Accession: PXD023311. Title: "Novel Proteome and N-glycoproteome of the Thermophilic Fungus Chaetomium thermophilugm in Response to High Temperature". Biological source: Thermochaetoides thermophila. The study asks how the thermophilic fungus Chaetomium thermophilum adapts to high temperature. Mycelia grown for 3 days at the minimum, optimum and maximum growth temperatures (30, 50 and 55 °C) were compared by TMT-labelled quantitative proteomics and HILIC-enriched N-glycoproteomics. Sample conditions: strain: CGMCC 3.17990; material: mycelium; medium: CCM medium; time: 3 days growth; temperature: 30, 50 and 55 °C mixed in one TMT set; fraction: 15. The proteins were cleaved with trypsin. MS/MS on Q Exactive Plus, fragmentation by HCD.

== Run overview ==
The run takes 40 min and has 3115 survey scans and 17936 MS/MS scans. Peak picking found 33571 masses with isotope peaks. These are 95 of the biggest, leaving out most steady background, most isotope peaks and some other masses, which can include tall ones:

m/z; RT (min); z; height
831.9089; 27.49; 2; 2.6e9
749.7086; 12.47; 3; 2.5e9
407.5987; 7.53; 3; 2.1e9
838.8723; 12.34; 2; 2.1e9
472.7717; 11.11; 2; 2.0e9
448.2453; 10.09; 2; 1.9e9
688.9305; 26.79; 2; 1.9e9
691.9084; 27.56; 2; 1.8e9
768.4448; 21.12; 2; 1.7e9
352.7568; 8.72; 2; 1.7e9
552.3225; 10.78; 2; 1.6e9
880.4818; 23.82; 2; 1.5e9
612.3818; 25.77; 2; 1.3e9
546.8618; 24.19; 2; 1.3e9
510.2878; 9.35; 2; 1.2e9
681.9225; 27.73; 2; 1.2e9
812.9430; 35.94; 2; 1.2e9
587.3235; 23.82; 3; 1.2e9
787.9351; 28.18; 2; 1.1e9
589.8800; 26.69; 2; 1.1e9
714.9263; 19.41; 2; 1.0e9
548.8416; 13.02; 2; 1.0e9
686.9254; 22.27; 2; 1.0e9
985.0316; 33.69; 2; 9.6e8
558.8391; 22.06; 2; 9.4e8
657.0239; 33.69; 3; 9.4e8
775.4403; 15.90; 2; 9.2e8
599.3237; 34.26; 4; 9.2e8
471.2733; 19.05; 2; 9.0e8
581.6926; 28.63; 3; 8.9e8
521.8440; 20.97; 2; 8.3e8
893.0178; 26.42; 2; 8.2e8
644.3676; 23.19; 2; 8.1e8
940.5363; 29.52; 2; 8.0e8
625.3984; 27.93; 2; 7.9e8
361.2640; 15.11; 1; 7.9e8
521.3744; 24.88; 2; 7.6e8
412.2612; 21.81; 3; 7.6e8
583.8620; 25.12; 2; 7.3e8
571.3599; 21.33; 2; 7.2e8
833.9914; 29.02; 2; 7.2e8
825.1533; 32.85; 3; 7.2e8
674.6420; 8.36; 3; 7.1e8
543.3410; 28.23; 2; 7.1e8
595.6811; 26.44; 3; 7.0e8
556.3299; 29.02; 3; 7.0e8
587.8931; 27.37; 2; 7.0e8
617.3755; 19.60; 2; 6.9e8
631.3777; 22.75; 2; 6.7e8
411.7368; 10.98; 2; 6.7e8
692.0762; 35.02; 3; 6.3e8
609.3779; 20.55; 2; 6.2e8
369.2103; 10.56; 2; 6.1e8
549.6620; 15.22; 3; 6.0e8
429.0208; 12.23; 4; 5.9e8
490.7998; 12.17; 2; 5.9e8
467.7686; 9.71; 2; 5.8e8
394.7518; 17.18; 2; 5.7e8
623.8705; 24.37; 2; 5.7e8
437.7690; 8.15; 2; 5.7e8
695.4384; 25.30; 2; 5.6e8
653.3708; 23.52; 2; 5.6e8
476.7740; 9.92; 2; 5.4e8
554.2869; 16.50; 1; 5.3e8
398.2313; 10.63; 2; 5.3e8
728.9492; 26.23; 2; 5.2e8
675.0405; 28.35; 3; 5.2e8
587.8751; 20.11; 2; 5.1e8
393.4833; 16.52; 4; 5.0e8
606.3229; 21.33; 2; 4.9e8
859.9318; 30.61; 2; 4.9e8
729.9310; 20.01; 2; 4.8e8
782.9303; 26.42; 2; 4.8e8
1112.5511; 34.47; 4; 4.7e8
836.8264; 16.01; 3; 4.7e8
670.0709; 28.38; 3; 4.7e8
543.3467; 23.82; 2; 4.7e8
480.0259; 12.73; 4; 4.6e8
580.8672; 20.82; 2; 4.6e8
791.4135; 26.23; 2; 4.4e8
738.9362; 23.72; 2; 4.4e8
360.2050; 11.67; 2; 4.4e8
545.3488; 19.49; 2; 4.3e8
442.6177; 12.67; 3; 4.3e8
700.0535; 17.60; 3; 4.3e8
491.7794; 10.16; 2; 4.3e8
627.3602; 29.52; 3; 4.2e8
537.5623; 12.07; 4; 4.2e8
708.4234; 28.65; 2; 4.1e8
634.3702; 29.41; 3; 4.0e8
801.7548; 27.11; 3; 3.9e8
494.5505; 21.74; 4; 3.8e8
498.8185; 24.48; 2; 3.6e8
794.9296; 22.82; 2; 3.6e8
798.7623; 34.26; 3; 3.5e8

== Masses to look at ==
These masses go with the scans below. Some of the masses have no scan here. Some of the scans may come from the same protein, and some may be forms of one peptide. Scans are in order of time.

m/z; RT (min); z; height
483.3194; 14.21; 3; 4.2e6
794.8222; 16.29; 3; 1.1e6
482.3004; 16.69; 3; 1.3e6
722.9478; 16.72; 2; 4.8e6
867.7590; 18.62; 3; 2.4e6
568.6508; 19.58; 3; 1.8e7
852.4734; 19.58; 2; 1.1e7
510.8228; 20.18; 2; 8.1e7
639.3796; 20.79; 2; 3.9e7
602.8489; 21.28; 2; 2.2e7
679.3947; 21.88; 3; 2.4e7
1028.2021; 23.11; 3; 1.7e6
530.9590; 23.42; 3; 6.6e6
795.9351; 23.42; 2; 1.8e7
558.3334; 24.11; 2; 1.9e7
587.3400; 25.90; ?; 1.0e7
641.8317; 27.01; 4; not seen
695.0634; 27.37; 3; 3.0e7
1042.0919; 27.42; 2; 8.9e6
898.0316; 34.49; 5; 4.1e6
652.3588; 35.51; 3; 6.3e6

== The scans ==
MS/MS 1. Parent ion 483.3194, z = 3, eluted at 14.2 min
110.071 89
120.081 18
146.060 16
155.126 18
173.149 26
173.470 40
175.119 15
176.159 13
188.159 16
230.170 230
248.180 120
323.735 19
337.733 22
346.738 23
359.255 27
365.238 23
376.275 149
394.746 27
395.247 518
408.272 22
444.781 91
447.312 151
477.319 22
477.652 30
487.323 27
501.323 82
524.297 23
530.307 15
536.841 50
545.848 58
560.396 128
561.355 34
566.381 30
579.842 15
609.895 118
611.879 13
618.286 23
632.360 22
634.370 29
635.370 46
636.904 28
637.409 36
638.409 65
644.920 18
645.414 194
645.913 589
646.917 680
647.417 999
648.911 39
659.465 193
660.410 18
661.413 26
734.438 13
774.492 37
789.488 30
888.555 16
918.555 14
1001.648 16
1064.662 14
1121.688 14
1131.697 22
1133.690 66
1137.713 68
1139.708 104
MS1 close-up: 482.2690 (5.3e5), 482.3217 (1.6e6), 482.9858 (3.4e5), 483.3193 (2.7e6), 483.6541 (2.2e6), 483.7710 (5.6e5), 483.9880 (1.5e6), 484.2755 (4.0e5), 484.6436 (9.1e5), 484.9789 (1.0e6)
Match: [TMT6plex]-SK[TMT6plex]DVLAK[TMT6plex]
Match probability: 0.99
Next best: none found
Peak annotations:
* 230.170 = intact tag
* 337.733 = b2 2+
* 376.275 = y1
* 395.247 = b3 2+
* 444.781 = b4 2+
* 447.312 = y2
* 477.319 = parent-H2O 3+
* 477.652 = parent-H2O 3+ iso1
* 501.323 = b5 2+
* 536.841 = b6 2+
* 560.396 = y3
* 566.381 = y6 2+
* 659.465 = y4
* 774.492 = y5
* 789.488 = b3
* 888.555 = b4
* 1001.648 = b5

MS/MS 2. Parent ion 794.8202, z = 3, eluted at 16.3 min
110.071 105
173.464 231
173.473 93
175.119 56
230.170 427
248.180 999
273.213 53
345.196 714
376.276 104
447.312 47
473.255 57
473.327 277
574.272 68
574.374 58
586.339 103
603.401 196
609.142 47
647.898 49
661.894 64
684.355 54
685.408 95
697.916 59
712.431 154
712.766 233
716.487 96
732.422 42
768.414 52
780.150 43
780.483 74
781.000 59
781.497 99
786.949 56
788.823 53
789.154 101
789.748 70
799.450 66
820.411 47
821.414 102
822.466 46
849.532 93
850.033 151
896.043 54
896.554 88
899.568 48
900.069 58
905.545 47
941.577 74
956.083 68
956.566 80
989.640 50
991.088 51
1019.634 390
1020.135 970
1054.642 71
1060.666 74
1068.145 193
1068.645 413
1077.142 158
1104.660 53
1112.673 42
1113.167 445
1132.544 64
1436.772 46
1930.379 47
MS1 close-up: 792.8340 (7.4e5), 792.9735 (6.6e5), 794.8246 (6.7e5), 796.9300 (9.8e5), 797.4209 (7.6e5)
Match: no peptide assigned

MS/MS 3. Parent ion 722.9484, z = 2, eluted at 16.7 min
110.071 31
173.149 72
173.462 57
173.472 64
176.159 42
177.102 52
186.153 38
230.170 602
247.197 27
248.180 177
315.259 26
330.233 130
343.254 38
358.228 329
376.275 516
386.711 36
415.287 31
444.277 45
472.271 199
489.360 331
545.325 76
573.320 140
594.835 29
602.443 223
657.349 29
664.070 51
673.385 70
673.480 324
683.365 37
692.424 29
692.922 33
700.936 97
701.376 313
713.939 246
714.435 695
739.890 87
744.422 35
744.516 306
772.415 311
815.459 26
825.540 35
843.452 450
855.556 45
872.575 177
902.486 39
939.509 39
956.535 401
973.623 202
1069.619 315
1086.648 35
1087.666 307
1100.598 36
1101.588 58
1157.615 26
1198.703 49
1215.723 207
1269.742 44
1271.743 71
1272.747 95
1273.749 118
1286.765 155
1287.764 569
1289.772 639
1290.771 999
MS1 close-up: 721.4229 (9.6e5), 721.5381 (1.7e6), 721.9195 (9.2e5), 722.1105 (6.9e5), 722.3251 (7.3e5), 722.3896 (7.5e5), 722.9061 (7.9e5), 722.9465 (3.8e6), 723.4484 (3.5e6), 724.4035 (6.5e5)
Match: [TMT6plex]-QNTQAALLK[TMT6plex]
Match probability: 0.99
Next best: none found
Peak annotations:
* 230.170 = intact tag
* 330.233 = a1
* 358.228 = b1
* 376.275 = y1
* 444.277 = a2
* 472.271 = b2
* 489.360 = y2
* 545.325 = a3
* 573.320 = b3
* 602.443 = y3
* 673.385 = a4
* 673.480 = y4
* 683.365 = b4-H2O
* 701.376 = b4
* 713.939 = parent-H2O 2+
* 714.435 = parent-NH3 2+
* 744.422 = a5
* 744.516 = y5
* 772.415 = b5
* 815.459 = a6
* 843.452 = b6
* 855.556 = y6-NH3
* 872.575 = y6
* 939.509 = b7-NH3
* 956.535 = b7
* 973.623 = y7
* 1069.619 = b8
* 1087.666 = y8

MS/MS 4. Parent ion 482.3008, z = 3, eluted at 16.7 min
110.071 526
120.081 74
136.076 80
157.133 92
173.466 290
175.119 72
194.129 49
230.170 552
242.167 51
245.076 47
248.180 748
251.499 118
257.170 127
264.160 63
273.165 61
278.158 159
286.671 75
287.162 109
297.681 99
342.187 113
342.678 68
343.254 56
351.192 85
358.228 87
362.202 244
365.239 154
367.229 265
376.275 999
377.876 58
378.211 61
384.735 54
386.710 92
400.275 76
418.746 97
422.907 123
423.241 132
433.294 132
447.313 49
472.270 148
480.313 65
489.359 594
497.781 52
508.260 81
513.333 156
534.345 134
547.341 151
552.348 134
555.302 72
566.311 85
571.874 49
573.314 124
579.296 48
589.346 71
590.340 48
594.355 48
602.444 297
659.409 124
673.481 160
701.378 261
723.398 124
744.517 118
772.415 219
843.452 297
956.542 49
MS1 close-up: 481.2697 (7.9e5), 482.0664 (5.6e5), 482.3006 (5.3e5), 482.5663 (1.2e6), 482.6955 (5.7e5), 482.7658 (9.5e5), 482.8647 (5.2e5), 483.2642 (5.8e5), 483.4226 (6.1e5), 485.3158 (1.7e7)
The same neutral mass as scan 3, at another charge and at about the same time. Recurring here: scan 3's b5, b6, b7, y1, y2, y3, y4 and y5.
Match: [TMT6plex]-QNTQAALLK[TMT6plex]
Match probability: 0.99
Next best: none found
Peak annotations:
* 230.170 = intact tag
* 358.228 = b1
* 376.275 = y1
* 472.270 = b2
* 489.359 = y2
* 573.314 = b3
* 602.444 = y3
* 673.481 = y4
* 701.378 = b4
* 744.517 = y5
* 772.415 = b5
* 843.452 = b6
* 956.542 = b7

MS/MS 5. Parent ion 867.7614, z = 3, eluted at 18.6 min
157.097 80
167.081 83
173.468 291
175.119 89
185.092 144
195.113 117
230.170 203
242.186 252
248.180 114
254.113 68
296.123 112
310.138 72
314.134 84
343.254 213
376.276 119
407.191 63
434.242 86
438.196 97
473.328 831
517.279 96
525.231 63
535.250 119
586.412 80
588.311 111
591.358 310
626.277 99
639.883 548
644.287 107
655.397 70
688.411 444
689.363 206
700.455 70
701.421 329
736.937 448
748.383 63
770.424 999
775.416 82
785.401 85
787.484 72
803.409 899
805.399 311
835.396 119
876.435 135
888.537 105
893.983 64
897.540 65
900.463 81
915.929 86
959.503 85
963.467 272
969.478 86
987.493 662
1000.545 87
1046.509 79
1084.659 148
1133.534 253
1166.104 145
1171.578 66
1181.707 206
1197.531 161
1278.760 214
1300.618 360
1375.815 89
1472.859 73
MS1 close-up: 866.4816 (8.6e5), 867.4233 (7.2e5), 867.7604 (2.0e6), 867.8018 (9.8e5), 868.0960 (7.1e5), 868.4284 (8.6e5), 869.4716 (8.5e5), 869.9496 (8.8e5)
Match: [TMT6plex]-LPSQDPPPDQVSM[Oxidation]SAGC[Carbamidomethyl]SNVLR with an M+1 precursor
Match probability: 0.90
Next best: none found
Peak annotations:
* 175.119 = y1
* 230.170 = intact tag
* 343.254 = b1
* 655.397 = b4
* 748.383 = y6
* 770.424 = b5
* 805.399 = y7
* 876.435 = y8
* 915.929 = y17 2+
* 963.467 = y9
* 1046.509 = y10-CH4SO
* 1133.534 = y11-CH4SO
* 1197.531 = y11

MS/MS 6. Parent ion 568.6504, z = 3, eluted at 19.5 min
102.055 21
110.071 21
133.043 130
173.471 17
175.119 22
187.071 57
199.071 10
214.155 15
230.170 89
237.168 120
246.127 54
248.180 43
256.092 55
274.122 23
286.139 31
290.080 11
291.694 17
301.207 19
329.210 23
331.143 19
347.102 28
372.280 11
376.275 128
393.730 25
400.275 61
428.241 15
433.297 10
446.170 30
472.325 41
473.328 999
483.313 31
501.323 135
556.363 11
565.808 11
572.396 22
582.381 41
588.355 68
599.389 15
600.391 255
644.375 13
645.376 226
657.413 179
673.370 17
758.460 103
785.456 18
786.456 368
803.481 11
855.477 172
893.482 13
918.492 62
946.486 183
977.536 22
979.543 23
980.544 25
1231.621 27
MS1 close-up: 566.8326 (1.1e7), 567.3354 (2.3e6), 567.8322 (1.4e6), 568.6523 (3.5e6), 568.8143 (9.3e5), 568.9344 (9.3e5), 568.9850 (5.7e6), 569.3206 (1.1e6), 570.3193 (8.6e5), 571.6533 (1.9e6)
Match: [TMT6plex]-AVTVGEC[Carbamidomethyl]LGDPK[TMT6plex]
Match probability: 0.99
Next best: none found
Peak annotations:
* 102.055 = imm(E)
* 133.043 = imm(C(cam))
* 187.071 = int. GE
* 230.170 = intact tag
* 237.168 = y2 2+
* 246.127 = int. C[Carbamidomethyl]L-CO
* 274.122 = int. C[Carbamidomethyl]L
* 286.139 = int. VGE
* 290.080 = int. EC[Carbamidomethyl]
* 301.207 = b1
* 331.143 = int. C[Carbamidomethyl]LG
* 347.102 = int. GEC[Carbamidomethyl]
* 372.280 = a2
* 376.275 = y1
* 400.275 = b2
* 446.170 = int. VGEC[Carbamidomethyl]
* 473.328 = y2
* 483.313 = b3-H2O
* 501.323 = b3
* 572.396 = a4
* 582.381 = b4-H2O
* 588.355 = y3
* 600.391 = b4
* 645.376 = y4
* 657.413 = b5
* 758.460 = y5
* 786.456 = b6
* 918.492 = y6
* 946.486 = b7
* 1231.621 = b10

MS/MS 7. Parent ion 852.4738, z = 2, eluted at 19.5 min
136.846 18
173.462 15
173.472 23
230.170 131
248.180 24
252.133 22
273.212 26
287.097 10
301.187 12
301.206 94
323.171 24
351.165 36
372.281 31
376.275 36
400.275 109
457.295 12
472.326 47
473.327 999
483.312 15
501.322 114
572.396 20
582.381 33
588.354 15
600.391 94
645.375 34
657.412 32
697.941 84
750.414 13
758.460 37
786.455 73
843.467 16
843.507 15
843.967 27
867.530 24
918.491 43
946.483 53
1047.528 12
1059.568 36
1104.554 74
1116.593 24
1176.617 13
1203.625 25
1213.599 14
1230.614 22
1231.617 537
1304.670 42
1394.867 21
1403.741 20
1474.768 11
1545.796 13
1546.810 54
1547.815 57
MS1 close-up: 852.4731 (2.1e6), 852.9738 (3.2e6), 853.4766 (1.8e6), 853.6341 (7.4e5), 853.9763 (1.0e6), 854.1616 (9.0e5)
The same neutral mass as scan 6, at another charge and at about the same time. Recurring here: that scan's b7, b10, y1, y2, y3, y4, y5 and y6.
Match: [TMT6plex]-AVTVGEC[Carbamidomethyl]LGDPK[TMT6plex]
Match probability: 0.99
Next best: none found
Peak annotations:
* 230.170 = intact tag
* 273.212 = a1
* 301.206 = b1
* 372.281 = a2
* 376.275 = y1
* 400.275 = b2
* 473.327 = y2
* 483.312 = b3-H2O
* 501.322 = b3
* 572.396 = a4
* 582.381 = b4-H2O
* 588.354 = y3
* 600.391 = b4
* 645.375 = y4
* 657.412 = b5
* 758.460 = y5
* 786.455 = b6
* 843.467 = parent-H2O 2+
* 843.967 = parent-NH3 2+
* 918.491 = y6
* 946.483 = b7
* 1047.528 = y7
* 1059.568 = b8
* 1104.554 = y8
* 1116.593 = b9
* 1203.625 = y9
* 1213.599 = b10-H2O
* 1231.617 = b10
* 1304.670 = y10
* 1403.741 = y11

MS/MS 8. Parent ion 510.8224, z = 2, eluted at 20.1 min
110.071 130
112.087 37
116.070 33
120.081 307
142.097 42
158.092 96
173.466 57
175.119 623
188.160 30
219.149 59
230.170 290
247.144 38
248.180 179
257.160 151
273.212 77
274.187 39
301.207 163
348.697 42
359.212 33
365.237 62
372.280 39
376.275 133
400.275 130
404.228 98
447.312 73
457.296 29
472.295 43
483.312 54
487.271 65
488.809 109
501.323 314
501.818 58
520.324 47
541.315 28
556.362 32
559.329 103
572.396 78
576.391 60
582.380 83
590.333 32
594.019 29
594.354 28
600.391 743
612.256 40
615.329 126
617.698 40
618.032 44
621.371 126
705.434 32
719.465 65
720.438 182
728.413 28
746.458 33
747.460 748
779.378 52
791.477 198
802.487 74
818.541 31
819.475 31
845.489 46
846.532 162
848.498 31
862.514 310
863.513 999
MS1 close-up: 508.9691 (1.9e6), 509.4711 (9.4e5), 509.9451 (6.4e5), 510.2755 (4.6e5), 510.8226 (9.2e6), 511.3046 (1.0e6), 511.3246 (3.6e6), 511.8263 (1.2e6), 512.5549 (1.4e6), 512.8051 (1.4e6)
Match: [TMT6plex]-AVTVFVR
Match probability: 0.99
Next best: none found
Peak annotations:
* 112.087 = imm(R-NH3)
* 120.081 = imm(F)
* 158.092 = y1-NH3
* 175.119 = y1
* 219.149 = int. VF-CO
* 230.170 = intact tag
* 247.144 = int. VF
* 257.160 = y2-NH3
* 273.212 = a1
* 274.187 = y2
* 301.207 = b1
* 372.280 = a2
* 400.275 = b2
* 404.228 = y3-NH3
* 483.312 = b3-H2O
* 501.323 = b3
* 501.818 = parent-H2O 2+
* 520.324 = y4
* 572.396 = a4
* 582.380 = b4-H2O
* 600.391 = b4
* 621.371 = y5
* 719.465 = a5
* 720.438 = y6
* 747.460 = b5
* 846.532 = b6

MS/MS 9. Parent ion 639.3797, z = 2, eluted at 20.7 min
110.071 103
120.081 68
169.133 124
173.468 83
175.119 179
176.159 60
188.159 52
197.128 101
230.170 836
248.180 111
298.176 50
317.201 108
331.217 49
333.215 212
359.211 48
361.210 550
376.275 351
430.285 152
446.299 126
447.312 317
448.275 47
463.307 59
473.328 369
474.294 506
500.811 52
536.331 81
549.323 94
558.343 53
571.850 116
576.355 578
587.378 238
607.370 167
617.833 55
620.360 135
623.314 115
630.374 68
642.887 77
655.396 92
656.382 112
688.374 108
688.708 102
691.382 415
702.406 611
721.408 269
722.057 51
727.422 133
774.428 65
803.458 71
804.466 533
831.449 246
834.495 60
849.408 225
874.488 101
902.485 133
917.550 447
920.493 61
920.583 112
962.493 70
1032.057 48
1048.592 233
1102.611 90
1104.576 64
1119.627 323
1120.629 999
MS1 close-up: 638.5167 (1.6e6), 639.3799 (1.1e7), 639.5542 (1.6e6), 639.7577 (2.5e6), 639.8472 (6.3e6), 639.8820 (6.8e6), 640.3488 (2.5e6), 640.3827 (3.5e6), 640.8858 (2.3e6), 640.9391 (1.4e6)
Match: [TMT6plex]-MIIDEAK[TMT6plex]
Match probability: 0.99
Next best: none found
Peak annotations:
* 230.170 = intact tag
* 333.215 = a1
* 361.210 = b1
* 376.275 = y1
* 430.285 = y2-NH3
* 446.299 = a2
* 447.312 = y2
* 474.294 = b2
* 558.343 = y3-H2O
* 576.355 = y3
* 587.378 = b3
* 630.374 = parent-H2O 2+
* 691.382 = y4
* 702.406 = b4
* 803.458 = a5
* 804.466 = y5
* 831.449 = b5
* 874.488 = a6
* 902.485 = b6
* 917.550 = y6

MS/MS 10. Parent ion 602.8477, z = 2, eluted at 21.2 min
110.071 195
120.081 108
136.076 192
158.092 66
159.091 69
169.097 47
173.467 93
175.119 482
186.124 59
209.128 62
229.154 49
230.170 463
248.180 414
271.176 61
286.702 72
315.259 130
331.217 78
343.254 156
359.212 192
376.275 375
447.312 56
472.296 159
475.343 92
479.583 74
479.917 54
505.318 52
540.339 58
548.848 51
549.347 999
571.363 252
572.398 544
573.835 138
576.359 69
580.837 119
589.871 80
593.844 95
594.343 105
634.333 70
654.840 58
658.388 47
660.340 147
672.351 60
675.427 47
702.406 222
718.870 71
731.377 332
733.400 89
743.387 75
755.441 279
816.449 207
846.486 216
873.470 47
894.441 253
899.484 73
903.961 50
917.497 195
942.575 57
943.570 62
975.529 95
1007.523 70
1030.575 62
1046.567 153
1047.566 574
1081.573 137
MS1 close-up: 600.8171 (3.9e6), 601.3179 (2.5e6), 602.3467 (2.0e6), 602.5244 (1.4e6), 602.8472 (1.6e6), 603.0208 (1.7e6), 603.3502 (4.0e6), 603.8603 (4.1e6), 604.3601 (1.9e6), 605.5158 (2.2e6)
Match: [TMT6plex]-ELVMNTLR
Match probability: 0.99
Next best: none found
Peak annotations:
* 158.092 = y1-NH3
* 175.119 = y1
* 230.170 = intact tag
* 271.176 = y2-NH3
* 331.217 = a1
* 359.212 = b1
* 472.296 = b2
* 571.363 = b3
* 593.844 = parent-H2O 2+
* 594.343 = parent-H2O 2+ iso1
* 634.333 = y5
* 702.406 = b4
* 733.400 = y6
* 816.449 = b5
* 846.486 = y7
* 899.484 = b6-H2O
* 917.497 = b6
* 1030.575 = b7

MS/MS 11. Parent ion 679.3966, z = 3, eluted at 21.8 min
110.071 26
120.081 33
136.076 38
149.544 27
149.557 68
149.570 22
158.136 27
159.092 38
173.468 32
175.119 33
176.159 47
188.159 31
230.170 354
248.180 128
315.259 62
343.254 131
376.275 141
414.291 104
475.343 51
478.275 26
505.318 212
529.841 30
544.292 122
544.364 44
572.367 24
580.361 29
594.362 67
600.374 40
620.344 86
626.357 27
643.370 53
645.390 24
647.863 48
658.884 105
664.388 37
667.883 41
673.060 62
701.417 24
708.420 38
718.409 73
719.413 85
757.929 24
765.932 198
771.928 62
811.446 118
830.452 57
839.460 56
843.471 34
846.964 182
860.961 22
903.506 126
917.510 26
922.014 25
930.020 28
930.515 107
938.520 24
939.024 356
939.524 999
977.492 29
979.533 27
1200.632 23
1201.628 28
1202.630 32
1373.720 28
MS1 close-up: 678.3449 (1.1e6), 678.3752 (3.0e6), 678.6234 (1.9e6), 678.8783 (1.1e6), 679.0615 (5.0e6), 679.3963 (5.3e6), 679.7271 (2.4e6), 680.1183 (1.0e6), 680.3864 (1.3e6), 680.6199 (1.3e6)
Match: not identified

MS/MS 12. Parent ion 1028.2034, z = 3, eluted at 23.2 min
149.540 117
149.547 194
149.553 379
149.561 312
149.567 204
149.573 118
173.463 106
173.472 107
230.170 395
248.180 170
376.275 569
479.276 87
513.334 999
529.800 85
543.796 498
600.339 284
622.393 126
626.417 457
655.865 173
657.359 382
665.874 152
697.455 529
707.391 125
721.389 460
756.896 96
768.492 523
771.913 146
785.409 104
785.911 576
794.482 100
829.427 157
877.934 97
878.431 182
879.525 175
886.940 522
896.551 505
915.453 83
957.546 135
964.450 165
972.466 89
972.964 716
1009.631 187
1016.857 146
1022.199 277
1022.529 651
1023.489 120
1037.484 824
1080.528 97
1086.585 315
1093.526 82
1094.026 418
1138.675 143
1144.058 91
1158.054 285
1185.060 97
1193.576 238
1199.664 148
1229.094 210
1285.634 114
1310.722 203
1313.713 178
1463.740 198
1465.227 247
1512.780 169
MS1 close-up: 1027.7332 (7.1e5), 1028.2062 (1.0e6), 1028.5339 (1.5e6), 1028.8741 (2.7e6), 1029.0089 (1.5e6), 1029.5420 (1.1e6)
Match: unassigned

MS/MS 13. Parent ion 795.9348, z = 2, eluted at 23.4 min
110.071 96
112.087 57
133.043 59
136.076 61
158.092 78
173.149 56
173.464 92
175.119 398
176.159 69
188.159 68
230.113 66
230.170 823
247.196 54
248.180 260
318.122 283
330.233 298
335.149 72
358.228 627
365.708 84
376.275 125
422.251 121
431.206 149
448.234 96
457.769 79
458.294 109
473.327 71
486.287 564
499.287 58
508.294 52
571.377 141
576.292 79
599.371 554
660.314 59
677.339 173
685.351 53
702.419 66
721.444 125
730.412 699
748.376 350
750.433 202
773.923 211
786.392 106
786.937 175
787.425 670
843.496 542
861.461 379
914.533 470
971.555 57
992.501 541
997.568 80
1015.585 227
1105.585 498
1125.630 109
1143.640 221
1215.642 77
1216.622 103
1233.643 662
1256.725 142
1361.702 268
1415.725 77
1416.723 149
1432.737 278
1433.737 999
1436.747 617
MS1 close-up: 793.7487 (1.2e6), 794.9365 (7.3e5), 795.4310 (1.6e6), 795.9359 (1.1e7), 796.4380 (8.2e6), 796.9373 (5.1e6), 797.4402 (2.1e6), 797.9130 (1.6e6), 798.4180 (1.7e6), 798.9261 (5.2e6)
Match: [TMT6plex]-QQLMLATQLC[Carbamidomethyl]R
Match probability: 0.99
Next best: none found
Peak annotations:
* 112.087 = imm(R-NH3)
* 133.043 = imm(C(cam))
* 158.092 = y1-NH3
* 175.119 = y1
* 230.113 = int. TQ
* 230.170 = intact tag
* 318.122 = y2-NH3
* 330.233 = a1
* 335.149 = y2
* 358.228 = b1
* 431.206 = y3-NH3
* 448.234 = y3
* 458.294 = a2
* 486.287 = b2
* 571.377 = a3
* 576.292 = y4
* 599.371 = b3
* 660.314 = y5-NH3
* 677.339 = y5
* 702.419 = a4
* 730.412 = b4
* 748.376 = y6
* 786.937 = parent-H2O 2+
* 787.425 = parent-NH3 2+
* 843.496 = b5
* 861.461 = y7
* 914.533 = b6
* 992.501 = y8
* 997.568 = b7-H2O
* 1015.585 = b7
* 1105.585 = y9
* 1125.630 = b8-H2O
* 1143.640 = b8
* 1215.642 = y10-H2O
* 1216.622 = y10-NH3
* 1233.643 = y10
* 1256.725 = b9

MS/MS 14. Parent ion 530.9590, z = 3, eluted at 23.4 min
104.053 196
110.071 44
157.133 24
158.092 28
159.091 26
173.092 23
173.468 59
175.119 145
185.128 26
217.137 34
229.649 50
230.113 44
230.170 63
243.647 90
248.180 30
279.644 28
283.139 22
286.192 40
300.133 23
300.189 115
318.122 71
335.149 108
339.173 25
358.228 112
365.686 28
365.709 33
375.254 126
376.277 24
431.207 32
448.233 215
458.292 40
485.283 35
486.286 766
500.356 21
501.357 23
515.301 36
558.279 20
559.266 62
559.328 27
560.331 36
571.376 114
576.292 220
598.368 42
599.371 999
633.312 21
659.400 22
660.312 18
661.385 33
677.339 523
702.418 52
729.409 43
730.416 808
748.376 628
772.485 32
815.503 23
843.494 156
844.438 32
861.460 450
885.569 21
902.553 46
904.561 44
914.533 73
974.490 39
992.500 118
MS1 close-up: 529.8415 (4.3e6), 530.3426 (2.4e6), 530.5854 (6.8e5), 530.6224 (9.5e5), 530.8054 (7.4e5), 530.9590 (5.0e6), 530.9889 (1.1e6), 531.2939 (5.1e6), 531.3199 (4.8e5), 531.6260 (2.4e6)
Same neutral mass as scan 13, in a different charge state and at about the same time. Shared peaks include scan 13's y1, y2, y3, y4, y5, y6, y7 and y8.
Match: [TMT6plex]-QQLMLATQLC[Carbamidomethyl]R
Match probability: 0.99
Next best: none found
Peak annotations:
* 104.053 = imm(M)
* 157.133 = int. LA-CO
* 158.092 = y1-NH3
* 173.092 = int. AT
* 175.119 = y1
* 185.128 = int. LA
* 230.113 = int. TQ
* 230.170 = intact tag
* 318.122 = y2-NH3
* 335.149 = y2
* 339.173 = y5 2+
* 358.228 = b1
* 365.686 = y6-H2O 2+
* 431.207 = y3-NH3
* 448.233 = y3
* 458.292 = a2
* 486.286 = b2
* 558.279 = y4-H2O
* 559.266 = y4-NH3
* 571.376 = a3
* 576.292 = y4
* 599.371 = b3
* 660.312 = y5-NH3
* 677.339 = y5
* 702.418 = a4
* 730.416 = b4
* 748.376 = y6
* 815.503 = a5
* 843.494 = b5
* 844.438 = y7-NH3
* 861.460 = y7
* 914.533 = b6
* 974.490 = y8-H2O
* 992.500 = y8

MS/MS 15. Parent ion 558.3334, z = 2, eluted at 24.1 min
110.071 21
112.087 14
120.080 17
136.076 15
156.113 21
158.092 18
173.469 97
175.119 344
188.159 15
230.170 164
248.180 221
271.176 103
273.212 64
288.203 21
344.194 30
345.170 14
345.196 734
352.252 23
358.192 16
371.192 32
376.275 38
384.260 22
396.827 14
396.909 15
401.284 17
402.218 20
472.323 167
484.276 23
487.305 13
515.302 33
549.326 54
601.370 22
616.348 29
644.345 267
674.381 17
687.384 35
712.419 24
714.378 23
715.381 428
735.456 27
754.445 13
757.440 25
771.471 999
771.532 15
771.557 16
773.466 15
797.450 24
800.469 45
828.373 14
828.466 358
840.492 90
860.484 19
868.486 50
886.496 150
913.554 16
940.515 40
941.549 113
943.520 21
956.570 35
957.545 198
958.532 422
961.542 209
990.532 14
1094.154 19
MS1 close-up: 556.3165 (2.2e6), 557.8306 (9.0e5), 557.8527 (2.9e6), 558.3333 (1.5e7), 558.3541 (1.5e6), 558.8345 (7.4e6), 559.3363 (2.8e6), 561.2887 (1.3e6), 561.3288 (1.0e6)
Match: [TMT6plex]-N[Deamidated]GLEAIIR
Match probability: 0.99
Next best: none found
Peak annotations:
* 112.087 = imm(R-NH3)
* 158.092 = y1-NH3
* 175.119 = y1
* 230.170 = intact tag
* 271.176 = y2-NH3
* 288.203 = y2
* 345.196 = b1
* 371.192 = int. GLEA
* 384.260 = y3-NH3
* 401.284 = y3
* 402.218 = b2
* 472.323 = y4
* 487.305 = a3
* 515.302 = b3
* 549.326 = parent-H2O 2+
* 601.370 = y5
* 616.348 = a4
* 644.345 = b4
* 687.384 = a5
* 715.381 = b5
* 754.445 = y7-NH3
* 771.471 = y7
* 800.469 = a6
* 828.466 = b6
* 913.554 = a7
* 941.549 = b7

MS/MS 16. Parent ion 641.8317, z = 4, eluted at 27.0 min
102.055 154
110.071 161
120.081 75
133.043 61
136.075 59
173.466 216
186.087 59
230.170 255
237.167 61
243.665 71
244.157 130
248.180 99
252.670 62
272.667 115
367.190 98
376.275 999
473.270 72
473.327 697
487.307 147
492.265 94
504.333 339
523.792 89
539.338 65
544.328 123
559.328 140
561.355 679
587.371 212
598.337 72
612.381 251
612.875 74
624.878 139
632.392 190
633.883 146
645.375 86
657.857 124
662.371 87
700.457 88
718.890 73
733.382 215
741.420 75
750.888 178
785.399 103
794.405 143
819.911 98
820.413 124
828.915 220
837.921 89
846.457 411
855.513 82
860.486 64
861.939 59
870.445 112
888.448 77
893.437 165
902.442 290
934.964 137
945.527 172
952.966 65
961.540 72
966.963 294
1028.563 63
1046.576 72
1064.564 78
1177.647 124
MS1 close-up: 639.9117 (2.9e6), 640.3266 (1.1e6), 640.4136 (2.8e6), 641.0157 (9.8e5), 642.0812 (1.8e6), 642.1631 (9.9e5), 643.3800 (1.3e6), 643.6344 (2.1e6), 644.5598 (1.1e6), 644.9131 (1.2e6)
Match: [TMT6plex]-FDLGALM[Oxidation]ALHGESSEEAGQK[TMT6plex]
Match probability: 0.99
Next best: none found
Peak annotations:
* 102.055 = imm(E)
* 110.071 = imm(H)
* 120.081 = imm(F)
* 186.087 = int. GQ
* 230.170 = intact tag
* 244.157 = y2-NH3 2+
* 252.670 = y2 2+
* 272.667 = y3-NH3 2+
* 376.275 = y1
* 487.307 = y2-NH3
* 492.265 = b2
* 504.333 = y2
* 544.328 = y3-NH3
* 561.355 = y3
* 632.392 = y4
* 657.857 = b10 2+
* 662.371 = b4
* 750.888 = b12 2+
* 785.399 = b13-H2O 2+
* 794.405 = b13 2+
* 828.915 = b14-H2O 2+
* 837.921 = b14 2+
* 893.437 = b15-H2O 2+
* 902.442 = b15 2+
* 966.963 = b16 2+
* 1064.564 = b8
* 1177.647 = b9

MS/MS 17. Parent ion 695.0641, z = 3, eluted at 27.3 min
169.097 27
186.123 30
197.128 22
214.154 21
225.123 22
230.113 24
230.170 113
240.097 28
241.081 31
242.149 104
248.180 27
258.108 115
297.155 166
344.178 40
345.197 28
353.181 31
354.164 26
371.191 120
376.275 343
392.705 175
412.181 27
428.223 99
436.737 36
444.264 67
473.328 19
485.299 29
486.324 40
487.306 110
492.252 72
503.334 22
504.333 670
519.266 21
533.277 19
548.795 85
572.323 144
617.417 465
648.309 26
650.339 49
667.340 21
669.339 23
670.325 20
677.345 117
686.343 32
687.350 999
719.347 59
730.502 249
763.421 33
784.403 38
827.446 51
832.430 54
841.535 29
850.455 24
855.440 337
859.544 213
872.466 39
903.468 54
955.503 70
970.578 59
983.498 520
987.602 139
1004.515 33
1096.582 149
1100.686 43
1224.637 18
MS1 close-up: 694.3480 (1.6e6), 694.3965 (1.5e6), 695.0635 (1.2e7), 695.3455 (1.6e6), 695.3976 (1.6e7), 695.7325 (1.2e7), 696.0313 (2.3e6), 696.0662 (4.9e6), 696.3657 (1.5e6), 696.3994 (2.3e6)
Match: [TMT6plex]-DVQDPAQIQELIQK[TMT6plex]
Match probability: 0.99
Next best: none found
Peak annotations:
* 169.097 = int. PA
* 214.154 = int. QI-CO
* 230.113 = int. QE-CO
* 230.170 = intact tag
* 240.097 = int. QE-H2O
* 242.149 = int. QI
* 258.108 = int. QE
* 297.155 = int. PAQ
* 345.197 = b1
* 353.181 = int. IQE-H2O
* 371.191 = int. IQE
* 376.275 = y1
* 412.181 = int. QDPA
* 444.264 = b2
* 485.299 = y6-H2O 2+
* 486.324 = y2-H2O
* 487.306 = y2-NH3
* 504.333 = y2
* 572.323 = b3
* 617.417 = y3
* 667.340 = int. PAQIQE
* 669.339 = b4-H2O
* 670.325 = b4-NH3
* 687.350 = b4
* 730.502 = y4
* 784.403 = b5
* 827.446 = a6
* 841.535 = y5-H2O
* 855.440 = b6
* 859.544 = y5
* 955.503 = a7
* 970.578 = y6-NH3
* 983.498 = b7
* 987.602 = y6
* 1096.582 = b8
* 1100.686 = y7
* 1224.637 = b9

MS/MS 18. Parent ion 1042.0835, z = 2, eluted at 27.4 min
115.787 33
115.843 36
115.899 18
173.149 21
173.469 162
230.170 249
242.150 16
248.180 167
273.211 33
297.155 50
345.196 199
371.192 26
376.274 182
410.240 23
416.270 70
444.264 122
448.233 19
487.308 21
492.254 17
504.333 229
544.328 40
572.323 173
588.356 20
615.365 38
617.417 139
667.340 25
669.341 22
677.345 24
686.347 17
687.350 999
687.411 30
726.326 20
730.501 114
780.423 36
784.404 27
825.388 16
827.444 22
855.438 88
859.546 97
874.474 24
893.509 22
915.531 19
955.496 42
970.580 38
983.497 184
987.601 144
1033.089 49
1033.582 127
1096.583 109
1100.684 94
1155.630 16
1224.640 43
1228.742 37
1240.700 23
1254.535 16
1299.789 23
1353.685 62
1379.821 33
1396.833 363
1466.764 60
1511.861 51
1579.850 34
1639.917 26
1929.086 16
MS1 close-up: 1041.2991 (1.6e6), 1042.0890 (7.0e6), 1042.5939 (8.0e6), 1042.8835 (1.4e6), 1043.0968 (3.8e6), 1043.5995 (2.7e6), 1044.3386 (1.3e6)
Same neutral mass as scan 17, in a different charge state and at about the same time. The peaks in common include scan 17's b9, y1, y2, y3, y4, y5, y6 and y7.
Match: [TMT6plex]-DVQDPAQIQELIQK[TMT6plex]
Match probability: 0.90
Next best: none found
Peak annotations:
* 230.170 = intact tag
* 242.150 = int. QI
* 297.155 = int. PAQ
* 345.196 = b1
* 371.192 = int. IQE
* 376.274 = y1
* 410.240 = int. PAQI
* 416.270 = a2
* 444.264 = b2
* 487.308 = y2-NH3
* 504.333 = y2
* 544.328 = a3
* 572.323 = b3
* 617.417 = y3
* 667.340 = int. PAQIQE
* 669.341 = b4-H2O
* 687.350 = b4
* 730.501 = y4
* 784.404 = b5
* 827.444 = a6
* 855.438 = b6
* 859.546 = y5
* 955.496 = a7
* 970.580 = y6-NH3
* 983.497 = b7
* 987.601 = y6
* 1033.089 = parent-H2O 2+
* 1033.582 = parent-NH3 2+
* 1096.583 = b8
* 1100.684 = y7
* 1224.640 = b9
* 1228.742 = y8
* 1299.789 = y9
* 1353.685 = b10
* 1396.833 = y10
* 1466.764 = b11
* 1511.861 = y11
* 1579.850 = b12
* 1639.917 = y12

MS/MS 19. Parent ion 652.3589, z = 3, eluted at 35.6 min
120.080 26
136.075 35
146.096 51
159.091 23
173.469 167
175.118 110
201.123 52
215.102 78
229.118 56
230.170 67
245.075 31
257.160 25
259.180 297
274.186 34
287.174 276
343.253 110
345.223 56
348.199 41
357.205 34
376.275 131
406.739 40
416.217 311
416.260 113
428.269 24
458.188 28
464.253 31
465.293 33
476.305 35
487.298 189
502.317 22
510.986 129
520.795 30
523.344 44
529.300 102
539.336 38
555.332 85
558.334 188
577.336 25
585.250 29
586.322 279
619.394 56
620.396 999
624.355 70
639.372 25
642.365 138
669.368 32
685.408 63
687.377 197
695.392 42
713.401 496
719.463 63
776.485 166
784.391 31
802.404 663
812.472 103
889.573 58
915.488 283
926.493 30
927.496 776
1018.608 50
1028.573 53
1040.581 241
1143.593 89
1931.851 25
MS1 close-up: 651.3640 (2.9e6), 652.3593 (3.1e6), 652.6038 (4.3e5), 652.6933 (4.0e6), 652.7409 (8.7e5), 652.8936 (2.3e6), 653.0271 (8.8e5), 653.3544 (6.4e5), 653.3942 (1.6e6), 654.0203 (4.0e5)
Match: [TMT6plex]-LPDSAVDLIDEAAAAVR
Match probability: 0.99
Next best: none found
Peak annotations:
* 175.118 = y1
* 201.123 = int. DL-CO
* 215.102 = int. VD
* 229.118 = int. DL
* 230.170 = intact tag
* 245.075 = int. DE
* 257.160 = y2-NH3
* 274.186 = y2
* 343.253 = b1
* 345.223 = y3
* 416.260 = y4
* 487.298 = y5
* 555.332 = b3
* 558.334 = y6
* 585.250 = int. PDSAVD
* 624.355 = b4-H2O
* 642.365 = b4
* 669.368 = y7-H2O
* 685.408 = a5
* 687.377 = y7
* 695.392 = b5-H2O
* 713.401 = b5
* 784.391 = y8-H2O
* 802.404 = y8
* 812.472 = b6
* 915.488 = y9
* 927.496 = b7
* 1028.573 = y10
* 1040.581 = b8
* 1143.593 = y11

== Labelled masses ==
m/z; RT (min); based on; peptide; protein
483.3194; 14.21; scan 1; [TMT6plex]-SK[TMT6plex]DVLAK[TMT6plex]; t-SNARE coiled-coil homology domain-containing protein (G0S4M0)
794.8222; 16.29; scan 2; unassigned; -
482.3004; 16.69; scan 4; [TMT6plex]-QNTQAALLK[TMT6plex]; t-SNARE coiled-coil homology domain-containing protein (G0S4M0)
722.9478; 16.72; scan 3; [TMT6plex]-QNTQAALLK[TMT6plex]; t-SNARE coiled-coil homology domain-containing protein (G0S4M0)
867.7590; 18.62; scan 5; [TMT6plex]-LPSQDPPPDQVSM[Oxidation]SAGC[Carbamidomethyl]SNVLR with an M+1 precursor; Putative heat shock protein (G0S4G4)
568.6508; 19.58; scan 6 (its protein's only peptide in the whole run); [TMT6plex]-AVTVGEC[Carbamidomethyl]LGDPK[TMT6plex]; Deacetylase-like protein (G0S5B8) (rests on one peptide)
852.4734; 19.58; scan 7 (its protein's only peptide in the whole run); [TMT6plex]-AVTVGEC[Carbamidomethyl]LGDPK[TMT6plex]; Deacetylase-like protein (G0S5B8) (rests on one peptide)
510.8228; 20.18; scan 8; [TMT6plex]-AVTVFVR; T-complex protein 1 subunit epsilon (G0S918)
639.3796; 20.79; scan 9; [TMT6plex]-MIIDEAK[TMT6plex]; T-complex protein 1 subunit epsilon (G0S918)
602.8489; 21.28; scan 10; [TMT6plex]-ELVMNTLR; Putative heat shock protein (G0S4G4)
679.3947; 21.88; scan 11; unassigned; -
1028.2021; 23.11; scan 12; unassigned; -
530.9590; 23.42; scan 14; [TMT6plex]-QQLMLATQLC[Carbamidomethyl]R; T-complex protein 1 subunit epsilon (G0S918)
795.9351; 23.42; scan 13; [TMT6plex]-QQLMLATQLC[Carbamidomethyl]R; T-complex protein 1 subunit epsilon (G0S918)
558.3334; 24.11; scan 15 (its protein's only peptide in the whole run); [TMT6plex]-N[Deamidated]GLEAIIR; Serine/threonine-protein phosphatase (G0S7H5) (rests on one peptide)
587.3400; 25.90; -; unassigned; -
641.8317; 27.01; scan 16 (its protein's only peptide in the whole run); [TMT6plex]-FDLGALM[Oxidation]ALHGESSEEAGQK[TMT6plex]; RPS1 (rests on one peptide)
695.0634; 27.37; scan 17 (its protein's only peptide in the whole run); [TMT6plex]-DVQDPAQIQELIQK[TMT6plex]; Complex 1 LYR protein domain-containing protein (G0S144) (rests on one peptide)
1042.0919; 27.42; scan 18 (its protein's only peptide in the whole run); [TMT6plex]-DVQDPAQIQELIQK[TMT6plex]; Complex 1 LYR protein domain-containing protein (G0S144) (rests on one peptide)
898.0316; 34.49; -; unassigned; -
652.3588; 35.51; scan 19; [TMT6plex]-LPDSAVDLIDEAAAAVR; Putative heat shock protein (G0S4G4)

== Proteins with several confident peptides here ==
- Scans 1, 3 and 4: 2 peptides of t-SNARE coiled-coil homology domain-containing protein (CTHT_0031490, G0S4M0, Chaetomium thermophilum). These scans cover residues 151-159 and 228-234 of its 391 residues.
- Scans 5, 10 and 19: 3 peptides of Putative heat shock protein (CTHT_0022720, G0S4G4, Chaetomium thermophilum). These scans cover residues 86-107, 404-420 and 771-778 of its 926 residues.
- Scans 8, 9, 13 and 14: 3 peptides of T-complex protein 1 subunit epsilon (CTHT_0044220, G0S918, Chaetomium thermophilum). These scans cover residues 388-394, 399-405 and 523-533 of its 551 residues.